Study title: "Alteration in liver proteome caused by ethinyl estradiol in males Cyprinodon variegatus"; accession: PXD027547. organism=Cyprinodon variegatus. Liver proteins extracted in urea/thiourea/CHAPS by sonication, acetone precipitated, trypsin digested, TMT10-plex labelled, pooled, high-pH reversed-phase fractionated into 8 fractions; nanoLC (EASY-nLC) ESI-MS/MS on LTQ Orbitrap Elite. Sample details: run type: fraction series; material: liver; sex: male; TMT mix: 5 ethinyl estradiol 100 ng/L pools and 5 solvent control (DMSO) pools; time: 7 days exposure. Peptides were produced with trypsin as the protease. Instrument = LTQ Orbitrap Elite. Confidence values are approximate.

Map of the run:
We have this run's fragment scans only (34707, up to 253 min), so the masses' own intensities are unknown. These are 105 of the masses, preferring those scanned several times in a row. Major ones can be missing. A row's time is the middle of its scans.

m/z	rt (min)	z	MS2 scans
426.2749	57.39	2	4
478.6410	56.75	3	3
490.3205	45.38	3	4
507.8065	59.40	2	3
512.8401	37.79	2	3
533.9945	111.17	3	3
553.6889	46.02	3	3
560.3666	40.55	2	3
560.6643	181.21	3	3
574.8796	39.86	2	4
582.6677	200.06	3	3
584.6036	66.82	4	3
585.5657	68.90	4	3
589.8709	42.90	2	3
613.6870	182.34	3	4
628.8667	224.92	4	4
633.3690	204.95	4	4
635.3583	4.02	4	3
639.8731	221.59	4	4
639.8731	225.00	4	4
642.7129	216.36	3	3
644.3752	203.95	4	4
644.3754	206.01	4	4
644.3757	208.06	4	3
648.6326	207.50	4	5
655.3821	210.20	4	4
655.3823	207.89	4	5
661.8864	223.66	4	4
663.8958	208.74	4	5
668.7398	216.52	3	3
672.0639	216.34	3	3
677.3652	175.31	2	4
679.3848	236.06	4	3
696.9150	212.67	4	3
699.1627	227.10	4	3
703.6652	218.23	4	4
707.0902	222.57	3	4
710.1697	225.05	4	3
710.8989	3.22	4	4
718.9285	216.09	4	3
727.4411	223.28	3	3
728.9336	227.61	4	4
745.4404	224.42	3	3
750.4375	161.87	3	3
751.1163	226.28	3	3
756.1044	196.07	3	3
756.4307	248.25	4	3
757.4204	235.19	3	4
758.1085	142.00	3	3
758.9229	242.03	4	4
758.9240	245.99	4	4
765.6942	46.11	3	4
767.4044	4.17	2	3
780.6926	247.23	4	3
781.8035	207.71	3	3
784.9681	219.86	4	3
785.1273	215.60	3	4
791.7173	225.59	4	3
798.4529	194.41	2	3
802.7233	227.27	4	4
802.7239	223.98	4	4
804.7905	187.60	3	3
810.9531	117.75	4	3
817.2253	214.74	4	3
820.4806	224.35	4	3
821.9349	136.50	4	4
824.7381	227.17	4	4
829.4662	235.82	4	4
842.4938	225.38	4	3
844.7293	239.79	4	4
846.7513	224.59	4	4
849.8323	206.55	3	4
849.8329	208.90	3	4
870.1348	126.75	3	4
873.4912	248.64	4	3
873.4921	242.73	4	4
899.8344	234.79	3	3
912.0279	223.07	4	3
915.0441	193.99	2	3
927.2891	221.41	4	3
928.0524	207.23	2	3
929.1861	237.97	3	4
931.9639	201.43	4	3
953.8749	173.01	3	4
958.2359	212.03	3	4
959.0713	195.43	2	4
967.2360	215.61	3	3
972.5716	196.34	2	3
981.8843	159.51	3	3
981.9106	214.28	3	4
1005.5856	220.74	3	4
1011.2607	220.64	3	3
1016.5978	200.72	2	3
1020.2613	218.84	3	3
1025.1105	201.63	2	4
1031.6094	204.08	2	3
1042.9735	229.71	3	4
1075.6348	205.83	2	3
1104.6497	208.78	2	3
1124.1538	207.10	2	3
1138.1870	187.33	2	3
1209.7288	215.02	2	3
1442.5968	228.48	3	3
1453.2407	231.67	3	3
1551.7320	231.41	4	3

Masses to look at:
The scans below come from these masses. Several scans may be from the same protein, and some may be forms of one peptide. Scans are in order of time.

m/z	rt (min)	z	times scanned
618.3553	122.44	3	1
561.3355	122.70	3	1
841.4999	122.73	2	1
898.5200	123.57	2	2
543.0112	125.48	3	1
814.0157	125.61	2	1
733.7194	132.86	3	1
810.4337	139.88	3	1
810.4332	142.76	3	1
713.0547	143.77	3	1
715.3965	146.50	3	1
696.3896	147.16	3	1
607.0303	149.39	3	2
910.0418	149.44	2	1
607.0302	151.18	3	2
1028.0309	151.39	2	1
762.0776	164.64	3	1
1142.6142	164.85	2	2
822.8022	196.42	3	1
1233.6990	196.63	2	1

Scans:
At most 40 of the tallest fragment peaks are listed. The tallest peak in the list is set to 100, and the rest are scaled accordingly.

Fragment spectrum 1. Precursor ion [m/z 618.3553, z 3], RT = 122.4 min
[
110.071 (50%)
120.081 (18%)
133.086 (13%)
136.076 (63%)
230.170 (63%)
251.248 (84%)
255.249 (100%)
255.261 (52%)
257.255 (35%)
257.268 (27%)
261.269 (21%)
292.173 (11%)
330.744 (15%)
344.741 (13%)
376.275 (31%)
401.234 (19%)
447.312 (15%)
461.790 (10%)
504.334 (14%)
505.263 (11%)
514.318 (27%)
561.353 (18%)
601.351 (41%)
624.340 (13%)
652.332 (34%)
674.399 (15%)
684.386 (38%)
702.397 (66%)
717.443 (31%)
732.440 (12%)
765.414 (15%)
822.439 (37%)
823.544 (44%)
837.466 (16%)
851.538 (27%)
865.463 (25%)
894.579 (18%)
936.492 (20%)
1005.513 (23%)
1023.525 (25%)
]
Matched peaks:
ion	m/z
y1	376.275
y2	447.312
y3	561.353
y5	717.443
b2	401.234
b3	514.318
b4	601.351
b5	702.397
b6	865.463
b7	936.492
b8	1023.525
b5-H2O	684.386
b8-H2O	1005.513
a5	674.399
a6	837.466
imm(Y)	136.076
cleaved tag	230.170
Leading candidate: (tmt)-GNLSTYASIVGNAK(tmt)
Certainty: 99%

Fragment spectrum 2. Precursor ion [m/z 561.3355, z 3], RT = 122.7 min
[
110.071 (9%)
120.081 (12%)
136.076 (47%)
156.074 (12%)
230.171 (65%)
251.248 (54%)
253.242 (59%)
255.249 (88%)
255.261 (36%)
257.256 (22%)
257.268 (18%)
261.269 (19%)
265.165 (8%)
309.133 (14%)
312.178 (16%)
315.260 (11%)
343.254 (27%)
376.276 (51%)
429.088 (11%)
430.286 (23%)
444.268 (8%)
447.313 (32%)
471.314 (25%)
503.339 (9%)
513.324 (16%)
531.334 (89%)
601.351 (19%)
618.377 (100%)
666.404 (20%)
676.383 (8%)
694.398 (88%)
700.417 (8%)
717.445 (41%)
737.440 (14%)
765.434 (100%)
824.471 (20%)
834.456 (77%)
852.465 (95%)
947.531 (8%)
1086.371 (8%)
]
Relative to scan 1, this peptide measures about 171.06 Da lighter. Recurring here: scan 1's y1, y2 and y5. Shifted by that mass: that scan's b3 to 343.254 (b1 here), b4 to 430.286 (b2 here), b5 to 531.334 (b3 here), b6 to 694.398 (b4 here), b7 to 765.434 (b5 here).
Matched peaks:
ion	m/z
y1	376.276
y2	447.313
y4	618.377
y5	717.445
b1	343.254
b2	430.286
b3	531.334
b4	694.398
b5	765.434
b6	852.465
y4-NH3	601.351
y5-NH3	700.417
b3-H2O	513.324
b4-H2O	676.383
b6-H2O	834.456
b7-H2O	947.531
a1	315.260
a3	503.339
a4	666.404
a5	737.440
a6	824.471
imm(Y)	136.076
cleaved tag	230.171
Leading candidate: (tmt)-LSTYASIVGNAK(tmt)
Certainty: 99%

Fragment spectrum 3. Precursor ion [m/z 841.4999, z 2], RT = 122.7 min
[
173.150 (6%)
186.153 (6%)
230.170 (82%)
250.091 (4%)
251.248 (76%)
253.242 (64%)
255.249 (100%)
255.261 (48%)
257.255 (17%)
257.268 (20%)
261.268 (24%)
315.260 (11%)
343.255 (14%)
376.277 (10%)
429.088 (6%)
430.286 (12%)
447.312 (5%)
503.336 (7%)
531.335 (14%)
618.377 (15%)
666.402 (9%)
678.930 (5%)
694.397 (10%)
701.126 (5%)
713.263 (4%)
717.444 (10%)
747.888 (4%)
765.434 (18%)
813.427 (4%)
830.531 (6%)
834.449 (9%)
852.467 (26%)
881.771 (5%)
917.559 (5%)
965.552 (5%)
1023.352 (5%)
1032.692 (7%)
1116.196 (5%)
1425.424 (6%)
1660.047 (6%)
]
The same neutral mass as scan 2, at another charge and at about the same time. Recurring here: scan 2's b3, b4, b5, b6, y1, y2, y4 and y5.
Matched peaks:
ion	m/z
y1	376.277
y2	447.312
y4	618.377
y5	717.444
y6	830.531
y7	917.559
b1	343.255
b2	430.286
b3	531.335
b4	694.397
b5	765.434
b6	852.467
b7	965.552
b6-H2O	834.449
a1	315.260
a3	503.336
a4	666.402
cleaved tag	230.170
Leading candidate: (tmt)-LSTYASIVGNAK(tmt)
Certainty: 99%

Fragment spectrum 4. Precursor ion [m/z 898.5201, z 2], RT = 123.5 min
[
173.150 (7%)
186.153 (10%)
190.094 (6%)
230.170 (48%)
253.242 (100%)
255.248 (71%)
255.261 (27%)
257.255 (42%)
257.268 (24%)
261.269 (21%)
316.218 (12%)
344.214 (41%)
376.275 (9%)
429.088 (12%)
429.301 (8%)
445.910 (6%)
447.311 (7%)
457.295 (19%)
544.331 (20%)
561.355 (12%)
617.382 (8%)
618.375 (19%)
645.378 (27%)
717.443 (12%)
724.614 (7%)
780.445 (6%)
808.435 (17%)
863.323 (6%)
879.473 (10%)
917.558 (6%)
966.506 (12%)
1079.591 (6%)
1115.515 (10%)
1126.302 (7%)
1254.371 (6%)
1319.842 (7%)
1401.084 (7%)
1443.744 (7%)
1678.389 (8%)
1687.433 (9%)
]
Against scan 1, this peptide measures about 57.02 Da lighter. The peaks in common include that scan's y1, y2, y3 and y5. Moved by the same mass: scan 1's b2 to 344.214 (b1 here), b3 to 457.295 (b2 here), b4 to 544.331 (b3 here), b5 to 645.378 (b4 here), b6 to 808.435 (b5 here).
Matched peaks:
ion	m/z
y1	376.275
y2	447.311
y3	561.355
y4	618.375
y5	717.443
y7	917.558
b1	344.214
b2	457.295
b3	544.331
b4	645.378
b5	808.435
b6	879.473
b7	966.506
b8	1079.591
a1	316.218
a2	429.301
a4	617.382
a5	780.445
cleaved tag	230.170
Leading candidate: (tmt)-NLSTYASIVGNAK(tmt)
Certainty: 99%

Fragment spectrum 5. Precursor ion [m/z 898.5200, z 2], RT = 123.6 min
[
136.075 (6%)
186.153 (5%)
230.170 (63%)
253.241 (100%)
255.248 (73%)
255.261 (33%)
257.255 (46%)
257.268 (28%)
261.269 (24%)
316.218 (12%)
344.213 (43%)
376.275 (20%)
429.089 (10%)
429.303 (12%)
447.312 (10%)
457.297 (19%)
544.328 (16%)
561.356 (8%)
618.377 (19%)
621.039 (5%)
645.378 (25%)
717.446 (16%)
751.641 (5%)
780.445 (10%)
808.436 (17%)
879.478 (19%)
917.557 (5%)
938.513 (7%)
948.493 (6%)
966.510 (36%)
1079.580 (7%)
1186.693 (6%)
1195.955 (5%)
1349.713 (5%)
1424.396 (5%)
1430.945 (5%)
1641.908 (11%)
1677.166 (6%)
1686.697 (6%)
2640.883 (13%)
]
The same precursor as scan 4 and at about the same time. Shared peaks include scan 4's b6, b7, y1, y2, y3, y4, y5 and y7.
Matched peaks:
ion	m/z
y1	376.275
y2	447.312
y3	561.356
y4	618.377
y5	717.446
y7	917.557
b1	344.213
b2	457.297
b3	544.328
b4	645.378
b5	808.436
b6	879.478
b7	966.510
b7-H2O	948.493
a1	316.218
a2	429.303
a5	780.445
a7	938.513
imm(Y)	136.075
cleaved tag	230.170
Leading candidate: (tmt)-NLSTYASIVGNAK(tmt)
Certainty: 99%

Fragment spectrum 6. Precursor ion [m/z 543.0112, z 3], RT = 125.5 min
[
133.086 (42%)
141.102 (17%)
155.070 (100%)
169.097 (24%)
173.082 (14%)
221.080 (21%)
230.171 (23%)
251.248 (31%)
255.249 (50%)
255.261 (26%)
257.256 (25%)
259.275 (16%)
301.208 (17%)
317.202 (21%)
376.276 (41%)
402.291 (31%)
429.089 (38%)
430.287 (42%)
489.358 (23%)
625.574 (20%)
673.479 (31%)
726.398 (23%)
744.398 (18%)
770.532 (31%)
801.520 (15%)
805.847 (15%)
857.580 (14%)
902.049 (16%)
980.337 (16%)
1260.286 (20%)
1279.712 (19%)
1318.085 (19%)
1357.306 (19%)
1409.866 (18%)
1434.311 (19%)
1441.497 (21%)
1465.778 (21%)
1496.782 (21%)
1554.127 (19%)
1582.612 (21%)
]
Matched peaks:
ion	m/z
y1	376.276
y2	489.358
y4	673.479
y5	770.532
b1	301.208
b6-H2O	726.398
cleaved tag	230.171
Leading candidate: (tmt)-APSATSIPAILK(tmt)
Certainty: 99%

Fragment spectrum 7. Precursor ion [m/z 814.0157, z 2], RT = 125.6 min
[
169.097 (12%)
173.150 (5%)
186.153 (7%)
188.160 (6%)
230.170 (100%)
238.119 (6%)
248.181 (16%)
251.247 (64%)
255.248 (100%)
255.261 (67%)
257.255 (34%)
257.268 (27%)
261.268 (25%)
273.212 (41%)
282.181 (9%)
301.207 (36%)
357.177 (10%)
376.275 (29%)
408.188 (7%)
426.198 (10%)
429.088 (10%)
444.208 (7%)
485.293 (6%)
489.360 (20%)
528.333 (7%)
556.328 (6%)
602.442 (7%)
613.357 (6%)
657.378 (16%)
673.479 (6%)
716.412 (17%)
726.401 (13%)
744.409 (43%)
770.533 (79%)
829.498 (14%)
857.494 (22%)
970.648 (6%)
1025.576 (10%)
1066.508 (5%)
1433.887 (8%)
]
The same neutral mass as scan 6, in a different charge state and at about the same time. Shared peaks include that scan's b1, y1, y2, y4 and y5.
Matched peaks:
ion	m/z
y1	376.275
y2	489.360
y3	602.442
y4	673.479
y5	770.533
y7	970.648
b1	301.207
b3	485.293
b4	556.328
b5	657.378
b6	744.409
b7	857.494
b9	1025.576
b6-H2O	726.401
a1	273.212
a4	528.333
a6	716.412
a7	829.498
int(IPA)	282.181
int(PSAT)	357.177
int(PSATS)	444.208
cleaved tag	230.170
Leading candidate: (tmt)-APSATSIPAILK(tmt)
Certainty: 99%

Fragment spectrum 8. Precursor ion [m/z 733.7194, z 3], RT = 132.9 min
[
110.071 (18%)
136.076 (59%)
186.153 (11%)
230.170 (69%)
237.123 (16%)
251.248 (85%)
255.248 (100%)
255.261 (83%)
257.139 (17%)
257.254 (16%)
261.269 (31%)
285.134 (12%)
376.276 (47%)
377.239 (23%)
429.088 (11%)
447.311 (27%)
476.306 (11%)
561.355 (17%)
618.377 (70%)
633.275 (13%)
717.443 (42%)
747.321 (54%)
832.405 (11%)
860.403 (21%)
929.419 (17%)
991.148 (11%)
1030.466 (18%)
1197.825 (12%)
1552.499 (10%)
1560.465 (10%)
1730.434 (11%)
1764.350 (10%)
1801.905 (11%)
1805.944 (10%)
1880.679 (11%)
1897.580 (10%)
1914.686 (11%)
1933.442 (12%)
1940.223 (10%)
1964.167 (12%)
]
Against scan 1, this peptide measures about 346.09 Da heavier. Recurring here: that scan's y1, y2, y3 and y5. Shifted by that mass: that scan's b2 to 747.321 (b7 here), b3 to 860.403 (b8 here).
Matched peaks:
ion	m/z
y1	376.276
y2	447.311
y3	561.355
y4	618.377
y5	717.443
b2	285.134
b6	633.275
b7	747.321
b8	860.403
b9-H2O	929.419
b10-H2O	1030.466
a2	257.139
a8	832.405
imm(H)	110.071
imm(Y)	136.076
cleaved tag	230.170
Leading candidate: HFGSFGNLSTYASIVGNAK(tmt)
Certainty: 99%

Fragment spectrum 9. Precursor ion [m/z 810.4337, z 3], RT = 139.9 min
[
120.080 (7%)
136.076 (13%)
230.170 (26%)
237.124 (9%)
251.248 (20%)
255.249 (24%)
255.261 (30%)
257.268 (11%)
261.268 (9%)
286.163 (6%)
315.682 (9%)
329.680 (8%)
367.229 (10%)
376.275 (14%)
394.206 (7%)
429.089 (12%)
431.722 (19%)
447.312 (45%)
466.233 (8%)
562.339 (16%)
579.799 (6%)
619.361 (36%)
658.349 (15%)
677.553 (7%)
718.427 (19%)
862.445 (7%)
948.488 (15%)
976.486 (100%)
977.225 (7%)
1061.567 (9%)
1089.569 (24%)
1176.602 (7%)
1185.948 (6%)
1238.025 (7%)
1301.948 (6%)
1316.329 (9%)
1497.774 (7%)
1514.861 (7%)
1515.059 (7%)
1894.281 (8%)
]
Matched peaks:
ion	m/z
y1	376.275
y2	447.312
y3	562.339
y4	619.361
y5	718.427
b1	367.229
b3 2+	286.163
b4	658.349
b4 2+	329.680
b6	862.445
b6 2+	431.722
b7	976.486
b8	1089.569
b9	1176.602
b5-H2O 2+	394.206
b9-H2O 2+	579.799
a7	948.488
a8	1061.567
imm(F)	120.080
imm(Y)	136.076
cleaved tag	230.170
Leading candidate: (tmt)-HFGSFGNLSTYASIVGN(deam)AK(tmt)
Certainty: 99%

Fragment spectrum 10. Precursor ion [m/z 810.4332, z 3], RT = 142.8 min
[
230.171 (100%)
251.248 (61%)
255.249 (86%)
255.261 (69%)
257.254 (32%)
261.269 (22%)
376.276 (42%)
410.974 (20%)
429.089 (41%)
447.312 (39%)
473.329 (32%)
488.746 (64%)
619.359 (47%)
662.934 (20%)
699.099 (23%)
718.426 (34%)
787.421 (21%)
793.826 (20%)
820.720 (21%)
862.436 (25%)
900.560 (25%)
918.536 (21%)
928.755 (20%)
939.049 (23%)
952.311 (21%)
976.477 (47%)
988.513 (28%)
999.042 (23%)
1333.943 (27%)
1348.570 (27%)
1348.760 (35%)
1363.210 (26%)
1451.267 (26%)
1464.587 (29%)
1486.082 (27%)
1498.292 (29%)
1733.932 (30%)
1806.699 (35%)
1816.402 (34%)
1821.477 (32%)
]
Same precursor as scan 9, but 3 min later. Recurring here: scan 9's b6, b7, y1, y2, y4 and y5.
Matched peaks:
ion	m/z
y1	376.276
y2	447.312
y4	619.359
y5	718.426
y7	918.536
b6	862.436
b7	976.477
b7 2+	488.746
b5-H2O	787.421
cleaved tag	230.171
Leading candidate: (tmt)-HFGSFGNLSTYASIVGN(deam)AK(tmt)
Certainty: 90%

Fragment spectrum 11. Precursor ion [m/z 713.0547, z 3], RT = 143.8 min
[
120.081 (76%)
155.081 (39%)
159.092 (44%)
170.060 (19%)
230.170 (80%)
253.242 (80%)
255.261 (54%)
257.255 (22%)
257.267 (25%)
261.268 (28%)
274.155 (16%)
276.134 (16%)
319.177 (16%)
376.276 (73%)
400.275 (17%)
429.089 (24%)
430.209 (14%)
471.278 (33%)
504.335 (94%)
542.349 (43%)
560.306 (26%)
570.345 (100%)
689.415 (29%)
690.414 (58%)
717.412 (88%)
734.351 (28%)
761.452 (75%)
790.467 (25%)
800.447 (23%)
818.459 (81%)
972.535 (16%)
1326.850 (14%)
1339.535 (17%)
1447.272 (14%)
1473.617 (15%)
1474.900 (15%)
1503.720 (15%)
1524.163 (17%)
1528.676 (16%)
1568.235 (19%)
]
Matched peaks:
ion	m/z
y1	376.276
y2	504.335
y3	690.414
y4	761.452
b3	471.278
b4	570.345
b5	717.412
b6	818.459
b8	972.535
b6-H2O	800.447
a4	542.349
a5	689.415
a6	790.467
int(PG)	155.081
int(FQ)	276.134
int(PGFQ)	430.209
imm(F)	120.081
imm(W)	159.092
cleaved tag	230.170
Leading candidate: (tmt)-GPSVFTPGFQEAWQK(tmt)
Certainty: 99%

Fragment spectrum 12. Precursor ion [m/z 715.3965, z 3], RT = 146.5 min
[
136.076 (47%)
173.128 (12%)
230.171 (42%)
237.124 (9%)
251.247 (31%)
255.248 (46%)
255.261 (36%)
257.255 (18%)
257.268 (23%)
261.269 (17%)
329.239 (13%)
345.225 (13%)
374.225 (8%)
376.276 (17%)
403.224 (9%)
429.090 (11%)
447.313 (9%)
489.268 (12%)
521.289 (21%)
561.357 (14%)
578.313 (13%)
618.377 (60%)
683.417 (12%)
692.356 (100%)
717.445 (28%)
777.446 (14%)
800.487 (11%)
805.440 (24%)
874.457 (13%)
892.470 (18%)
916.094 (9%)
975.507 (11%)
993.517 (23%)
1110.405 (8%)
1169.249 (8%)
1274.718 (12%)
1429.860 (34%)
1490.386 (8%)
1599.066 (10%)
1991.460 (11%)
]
Relative to scan 8, the neutral mass is about 54.97 Da lighter. The peaks in common include scan 8's y1, y2, y3, y4 and y5. Shifted by that mass: scan 8's b6 to 578.313 (b4 here), b7 to 692.356 (b5 here), b8 to 805.440 (b6 here).
Matched peaks:
ion	m/z
y1	376.276
y2	447.313
y3	561.357
y4	618.377
y5	717.445
b2	374.225
b3	521.289
b4	578.313
b5	692.356
b6	805.440
b7	892.470
b8	993.517
b7-H2O	874.457
b8-H2O	975.507
a6	777.446
imm(Y)	136.076
cleaved tag	230.171
Leading candidate: (tmt)-GSFGNLSTYASIVGNAK(tmt)
Certainty: 99%

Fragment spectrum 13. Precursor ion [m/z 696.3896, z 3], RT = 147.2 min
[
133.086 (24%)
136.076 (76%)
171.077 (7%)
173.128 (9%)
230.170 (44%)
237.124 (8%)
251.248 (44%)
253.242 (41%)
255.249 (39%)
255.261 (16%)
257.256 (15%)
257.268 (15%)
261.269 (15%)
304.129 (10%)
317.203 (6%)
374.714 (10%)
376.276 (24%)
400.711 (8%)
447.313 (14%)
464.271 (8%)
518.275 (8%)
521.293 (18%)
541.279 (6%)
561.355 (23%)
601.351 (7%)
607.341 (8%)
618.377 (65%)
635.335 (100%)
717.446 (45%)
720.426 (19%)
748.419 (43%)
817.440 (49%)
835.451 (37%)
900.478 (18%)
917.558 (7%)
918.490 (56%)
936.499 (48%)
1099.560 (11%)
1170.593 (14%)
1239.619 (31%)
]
Relative to scan 12, this peptide measures about 57.02 Da lighter. Shared peaks include scan 12's y1, y2, y3, y4 and y5. Shifted by that mass: scan 12's b2 to 317.203 (b1 here), b3 to 464.271 (b2 here), b4 to 521.293 (b3 here), b5 to 635.335 (b4 here), b6 to 748.419 (b5 here).
Matched peaks:
ion	m/z
y1	376.276
y2	447.313
y3	561.355
y4	618.377
y5	717.446
y7	917.558
b1	317.203
b2	464.271
b3	521.293
b4	635.335
b5	748.419
b6	835.451
b7	936.499
b8	1099.560
b9	1170.593
y4-NH3	601.351
b6-H2O	817.440
b7-H2O	918.490
b10-H2O	1239.619
a4	607.341
a5	720.426
imm(Y)	136.076
cleaved tag	230.170
Leading candidate: (tmt)-SFGNLSTYASIVGNAK(tmt)
Certainty: 99%

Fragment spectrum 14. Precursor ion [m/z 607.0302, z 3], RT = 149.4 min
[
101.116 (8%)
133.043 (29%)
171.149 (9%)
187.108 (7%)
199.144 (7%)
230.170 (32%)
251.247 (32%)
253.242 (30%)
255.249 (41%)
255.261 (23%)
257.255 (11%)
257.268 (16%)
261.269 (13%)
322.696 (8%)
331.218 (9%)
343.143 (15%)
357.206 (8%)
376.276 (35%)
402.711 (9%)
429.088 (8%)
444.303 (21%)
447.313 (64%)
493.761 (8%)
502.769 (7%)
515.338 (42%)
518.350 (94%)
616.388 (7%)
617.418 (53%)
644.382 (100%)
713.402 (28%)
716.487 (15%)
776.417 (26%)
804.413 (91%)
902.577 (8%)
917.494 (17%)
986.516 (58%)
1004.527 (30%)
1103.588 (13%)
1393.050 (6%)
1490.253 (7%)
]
Matched peaks:
ion	m/z
y1	376.276
y2	447.313
y3	518.350
y4	617.418
y5	716.487
b1	331.218
b2	444.303
b3	515.338
b4	644.382
b5	804.413
b6	917.494
b7	1004.527
b8	1103.588
b7-H2O	986.516
a4	616.388
a5	776.417
int(VV-CO)	171.149
int(SV)	187.108
int(VV)	199.144
imm(C(cam))	133.043
cleaved tag	230.170
Leading candidate: (tmt)-TLAEC(cam)ISVVVAAK(tmt)
Certainty: 99%

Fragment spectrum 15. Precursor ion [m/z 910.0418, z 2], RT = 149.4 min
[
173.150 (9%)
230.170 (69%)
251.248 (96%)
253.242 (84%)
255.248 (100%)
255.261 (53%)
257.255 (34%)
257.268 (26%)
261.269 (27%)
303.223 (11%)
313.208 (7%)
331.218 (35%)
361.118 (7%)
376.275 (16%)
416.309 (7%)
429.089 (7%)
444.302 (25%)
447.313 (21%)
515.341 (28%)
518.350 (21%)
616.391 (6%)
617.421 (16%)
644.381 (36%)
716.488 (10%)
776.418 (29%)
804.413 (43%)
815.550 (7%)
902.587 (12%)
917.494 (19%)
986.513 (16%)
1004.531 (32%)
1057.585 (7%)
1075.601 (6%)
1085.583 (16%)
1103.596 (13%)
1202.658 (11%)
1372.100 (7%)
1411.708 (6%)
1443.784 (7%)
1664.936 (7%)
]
Same neutral mass as scan 14, in a different charge state and at about the same time. Shared peaks include scan 14's b6, b7, b8, y1, y2, y3, y4 and y5.
Matched peaks:
ion	m/z
y1	376.275
y2	447.313
y3	518.350
y4	617.421
y5	716.488
y6	815.550
y7	902.587
b1	331.218
b2	444.302
b3	515.341
b4	644.381
b5	804.413
b6	917.494
b7	1004.531
b8	1103.596
b9	1202.658
b7-H2O	986.513
b8-H2O	1085.583
a1	303.223
a2	416.309
a4	616.391
a5	776.418
a8	1075.601
int(AEC(cam))	361.118
cleaved tag	230.170
Leading candidate: (tmt)-TLAEC(cam)ISVVVAAK(tmt)
Certainty: 99%

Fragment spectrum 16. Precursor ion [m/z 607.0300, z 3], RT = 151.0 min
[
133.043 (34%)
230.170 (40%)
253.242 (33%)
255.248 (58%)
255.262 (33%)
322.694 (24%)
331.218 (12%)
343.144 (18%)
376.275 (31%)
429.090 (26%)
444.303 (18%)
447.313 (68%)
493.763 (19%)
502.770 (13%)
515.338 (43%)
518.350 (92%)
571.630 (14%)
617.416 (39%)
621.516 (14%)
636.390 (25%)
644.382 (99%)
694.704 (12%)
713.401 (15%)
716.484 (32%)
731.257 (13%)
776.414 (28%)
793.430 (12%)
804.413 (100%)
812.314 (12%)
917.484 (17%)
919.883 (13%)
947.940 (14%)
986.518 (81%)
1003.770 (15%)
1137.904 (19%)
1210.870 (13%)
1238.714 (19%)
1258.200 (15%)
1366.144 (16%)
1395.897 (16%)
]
Same precursor as scan 14, but 2 min later. The peaks in common include that scan's b3, b4, b5, y1, y2, y3, y4 and y5.
Matched peaks:
ion	m/z
y1	376.275
y2	447.313
y3	518.350
y4	617.416
y5	716.484
b1	331.218
b2	444.303
b3	515.338
b4	644.382
b5	804.413
b7-H2O	986.518
a5	776.414
imm(C(cam))	133.043
cleaved tag	230.170
Leading candidate: (tmt)-TLAEC(cam)ISVVVAAK(tmt)
Certainty: 99%

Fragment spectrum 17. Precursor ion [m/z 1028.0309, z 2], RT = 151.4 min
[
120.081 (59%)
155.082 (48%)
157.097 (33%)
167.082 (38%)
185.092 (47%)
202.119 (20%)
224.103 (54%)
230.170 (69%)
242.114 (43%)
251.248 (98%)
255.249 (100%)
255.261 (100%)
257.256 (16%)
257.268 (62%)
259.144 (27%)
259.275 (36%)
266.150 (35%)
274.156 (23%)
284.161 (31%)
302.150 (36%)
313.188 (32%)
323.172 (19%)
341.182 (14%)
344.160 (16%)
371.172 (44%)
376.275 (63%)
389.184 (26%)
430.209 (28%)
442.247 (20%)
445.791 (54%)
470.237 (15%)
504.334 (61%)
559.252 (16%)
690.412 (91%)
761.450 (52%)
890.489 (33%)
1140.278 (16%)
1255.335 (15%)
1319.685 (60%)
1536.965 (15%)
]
Relative to scan 11, this peptide measures about 82.10 Da lighter. Recurring here: that scan's y1, y2, y3 and y4. Shifted by that mass: scan 11's b3 to 389.184 (b4 here).
Matched peaks:
ion	m/z
y1	376.275
y2	504.334
y3	690.412
y4	761.450
y5	890.489
y9	1319.685
b3	302.150
b4	389.184
b4-H2O	371.172
b5-H2O	470.237
a3	274.156
int(GPS-H2O)	224.103
int(GPS)	242.114
int(PSV-H2O)	266.150
int(PSV)	284.161
int(GPSV)	341.182
int(PGFQ)	430.209
int(PGFQE)	559.252
imm(F)	120.081
cleaved tag	230.170
Leading candidate: FGPSVFTPGFQEAWQK(tmt)
Certainty: 99%

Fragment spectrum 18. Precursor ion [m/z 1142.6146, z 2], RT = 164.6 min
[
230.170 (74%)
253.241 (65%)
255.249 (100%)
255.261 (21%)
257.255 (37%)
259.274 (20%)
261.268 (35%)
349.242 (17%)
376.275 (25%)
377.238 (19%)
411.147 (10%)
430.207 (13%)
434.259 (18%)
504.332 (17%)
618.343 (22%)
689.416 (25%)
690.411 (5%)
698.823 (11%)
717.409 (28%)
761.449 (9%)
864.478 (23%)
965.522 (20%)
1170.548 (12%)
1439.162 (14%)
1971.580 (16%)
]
Against scan 17, the neutral mass is about 229.17 Da heavier. The peaks in common include scan 17's y1, y2, y3 and y4. Shifted by that mass: that scan's b4 to 618.343.
Matched peaks:
ion	m/z
y1	376.275
y2	504.332
y3	690.411
y4	761.449
b1	377.238
b2	434.259
b4	618.343
b5	717.409
b6	864.478
b7	965.522
a1	349.242
a5	689.416
int(PGFQ)	430.207
cleaved tag	230.170
Leading candidate: (tmt)-FGPSVFTPGFQEAWQK(tmt)
Certainty: 99%

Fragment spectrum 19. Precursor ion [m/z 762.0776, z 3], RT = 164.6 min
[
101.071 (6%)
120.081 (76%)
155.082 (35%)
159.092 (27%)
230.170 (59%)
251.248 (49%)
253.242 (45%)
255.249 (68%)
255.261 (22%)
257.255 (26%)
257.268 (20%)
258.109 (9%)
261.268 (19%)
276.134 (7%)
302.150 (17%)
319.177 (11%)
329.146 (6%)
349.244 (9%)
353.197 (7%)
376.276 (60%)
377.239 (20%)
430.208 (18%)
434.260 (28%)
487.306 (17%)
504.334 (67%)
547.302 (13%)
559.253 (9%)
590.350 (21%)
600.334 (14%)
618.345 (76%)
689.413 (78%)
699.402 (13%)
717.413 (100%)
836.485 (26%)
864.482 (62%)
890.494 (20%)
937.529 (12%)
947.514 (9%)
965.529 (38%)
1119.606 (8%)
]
Same neutral mass as scan 18, in a different charge state and at about the same time. Recurring here: that scan's b1, b2, b4, b5, b6, b7, y1 and y2.
Matched peaks:
ion	m/z
y1	376.276
y2	504.334
y5	890.494
b1	377.239
b2	434.260
b4	618.345
b5	717.413
b6	864.482
b7	965.529
b9	1119.606
y2-NH3	487.306
b4-H2O	600.334
b5-H2O	699.402
b7-H2O	947.514
a1	349.244
a4	590.350
a6	836.485
a7	937.529
int(GP)	155.082
int(QE)	258.109
int(FQ)	276.134
int(PGF)	302.150
int(QEA)	329.146
int(PGFQ)	430.208
int(PGFQE)	559.253
imm(Q)	101.071
imm(F)	120.081
imm(W)	159.092
cleaved tag	230.170
Leading candidate: (tmt)-FGPSVFTPGFQEAWQK(tmt)
Certainty: 99%

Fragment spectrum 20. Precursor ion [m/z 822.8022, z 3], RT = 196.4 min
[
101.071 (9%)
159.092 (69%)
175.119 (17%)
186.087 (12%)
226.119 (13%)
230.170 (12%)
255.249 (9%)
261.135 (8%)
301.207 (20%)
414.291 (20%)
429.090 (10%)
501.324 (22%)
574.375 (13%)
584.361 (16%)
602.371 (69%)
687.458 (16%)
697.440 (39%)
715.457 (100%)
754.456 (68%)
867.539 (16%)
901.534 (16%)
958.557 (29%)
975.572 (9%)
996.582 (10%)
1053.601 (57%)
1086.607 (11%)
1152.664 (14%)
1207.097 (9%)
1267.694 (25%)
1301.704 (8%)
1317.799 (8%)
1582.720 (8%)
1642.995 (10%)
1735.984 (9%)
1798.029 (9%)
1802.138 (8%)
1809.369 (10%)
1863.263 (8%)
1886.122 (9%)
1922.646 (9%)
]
Matched peaks:
ion	m/z
y1	175.119
y6	697.440
y7	754.456
y8	867.539
y9	996.582
y10	1053.601
y11	1152.664
y12	1267.694
b1	301.207
b2	414.291
b3	501.324
b4	602.371
b5	715.457
b6	901.534
b7	958.557
b8	1086.607
b4-H2O	584.361
a4	574.375
a5	687.458
int(GQ)	186.087
int(PQ)	226.119
imm(Q)	101.071
imm(W)	159.092
cleaved tag	230.170
Leading candidate: (tmt)-AISTLWGQIDVGEIGPQALIR
Certainty: 99%

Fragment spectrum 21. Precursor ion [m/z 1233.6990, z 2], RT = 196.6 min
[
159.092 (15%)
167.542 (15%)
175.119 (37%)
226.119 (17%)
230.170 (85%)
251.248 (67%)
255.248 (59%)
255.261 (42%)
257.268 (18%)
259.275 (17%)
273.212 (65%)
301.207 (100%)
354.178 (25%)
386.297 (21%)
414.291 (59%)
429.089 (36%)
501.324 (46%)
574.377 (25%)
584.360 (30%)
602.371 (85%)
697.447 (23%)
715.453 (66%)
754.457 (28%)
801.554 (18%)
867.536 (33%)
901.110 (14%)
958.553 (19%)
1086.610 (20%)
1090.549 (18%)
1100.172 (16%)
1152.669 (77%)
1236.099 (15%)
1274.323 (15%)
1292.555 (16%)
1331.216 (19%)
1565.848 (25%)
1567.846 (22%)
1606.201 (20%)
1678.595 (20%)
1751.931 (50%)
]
The same neutral mass as scan 20, in a different charge state and at about the same time. Recurring here: scan 20's b4, b5, b7, b8, y1, y7, y8 and y11.
Matched peaks:
ion	m/z
y1	175.119
y7	754.457
y8	867.536
y11	1152.669
y15	1565.848
y16	1751.931
b1	301.207
b2	414.291
b3	501.324
b4	602.371
b5	715.453
b7	958.553
b8	1086.610
b4-H2O	584.360
a1	273.212
a2	386.297
a4	574.377
int(PQ)	226.119
int(GPQA)	354.178
imm(W)	159.092
cleaved tag	230.170
Leading candidate: (tmt)-AISTLWGQIDVGEIGPQALIR
Certainty: 99%

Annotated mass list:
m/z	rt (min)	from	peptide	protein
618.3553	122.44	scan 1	(tmt)-GNLSTYASIVGNAK(tmt)	Hemoglobin subunit epsilon 1 (A0A3Q2GKV3) (or a close relative)
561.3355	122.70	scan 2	(tmt)-LSTYASIVGNAK(tmt)	Hemoglobin subunit epsilon 1 (A0A3Q2GKV3) (or a close relative)
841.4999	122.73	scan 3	(tmt)-LSTYASIVGNAK(tmt)	Hemoglobin subunit epsilon 1 (A0A3Q2GKV3) (or a close relative)
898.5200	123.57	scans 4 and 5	(tmt)-NLSTYASIVGNAK(tmt)	Hemoglobin subunit epsilon 1 (A0A3Q2GKV3) (or a close relative)
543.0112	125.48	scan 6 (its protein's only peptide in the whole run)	(tmt)-APSATSIPAILK(tmt)	Pre-mRNA-processing factor 19 (A0A3Q2CVW4) (rests on one peptide)
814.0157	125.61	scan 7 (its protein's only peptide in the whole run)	(tmt)-APSATSIPAILK(tmt)	Pre-mRNA-processing factor 19 (A0A3Q2CVW4) (rests on one peptide)
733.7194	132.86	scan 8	HFGSFGNLSTYASIVGNAK(tmt)	Hemoglobin subunit epsilon 1 (A0A3Q2GKV3) (or a close relative)
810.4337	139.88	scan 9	(tmt)-HFGSFGNLSTYASIVGN(deam)AK(tmt)	Hemoglobin subunit epsilon 1 (A0A3Q2GKV3) (or a close relative)
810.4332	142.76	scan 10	(tmt)-HFGSFGNLSTYASIVGN(deam)AK(tmt)	Hemoglobin subunit epsilon 1 (A0A3Q2GKV3) (or a close relative)
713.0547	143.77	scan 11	(tmt)-GPSVFTPGFQEAWQK(tmt)	Hemoglobin subunit epsilon 1 (A0A3Q2GKV3) (or a close relative)
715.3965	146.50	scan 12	(tmt)-GSFGNLSTYASIVGNAK(tmt)	Hemoglobin subunit epsilon 1 (A0A3Q2GKV3) (or a close relative)
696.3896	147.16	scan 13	(tmt)-SFGNLSTYASIVGNAK(tmt)	Hemoglobin subunit epsilon 1 (A0A3Q2GKV3) (or a close relative)
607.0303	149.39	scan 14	(tmt)-TLAEC(cam)ISVVVAAK(tmt)	Hemoglobin subunit epsilon 1 (A0A3Q2GKV3) (or a close relative)
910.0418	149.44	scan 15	(tmt)-TLAEC(cam)ISVVVAAK(tmt)	Hemoglobin subunit epsilon 1 (A0A3Q2GKV3) (or a close relative)
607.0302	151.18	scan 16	(tmt)-TLAEC(cam)ISVVVAAK(tmt)	Hemoglobin subunit epsilon 1 (A0A3Q2GKV3) (or a close relative)
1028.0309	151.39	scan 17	FGPSVFTPGFQEAWQK(tmt)	Hemoglobin subunit epsilon 1 (A0A3Q2GKV3) (or a close relative)
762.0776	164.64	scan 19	(tmt)-FGPSVFTPGFQEAWQK(tmt)	Hemoglobin subunit epsilon 1 (A0A3Q2GKV3) (or a close relative)
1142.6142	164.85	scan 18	(tmt)-FGPSVFTPGFQEAWQK(tmt)	Hemoglobin subunit epsilon 1 (A0A3Q2GKV3) (or a close relative)
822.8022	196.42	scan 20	(tmt)-AISTLWGQIDVGEIGPQALIR	Hemoglobin subunit epsilon 1 (A0A3Q2GKV3) (or a close relative)
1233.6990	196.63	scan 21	(tmt)-AISTLWGQIDVGEIGPQALIR	Hemoglobin subunit epsilon 1 (A0A3Q2GKV3) (or a close relative)

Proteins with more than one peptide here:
- Scans 1, 2, 3, 4, 5, 8, 9, 10, 11, 12, 13, 14, 15, 16, 17, 18, 19, 20 and 21: 10 peptides of Hemoglobin subunit epsilon 1 (A0A3Q2GKV3). These scans cover residues 11-31, 42-60 and 106-134 of its 148 residues.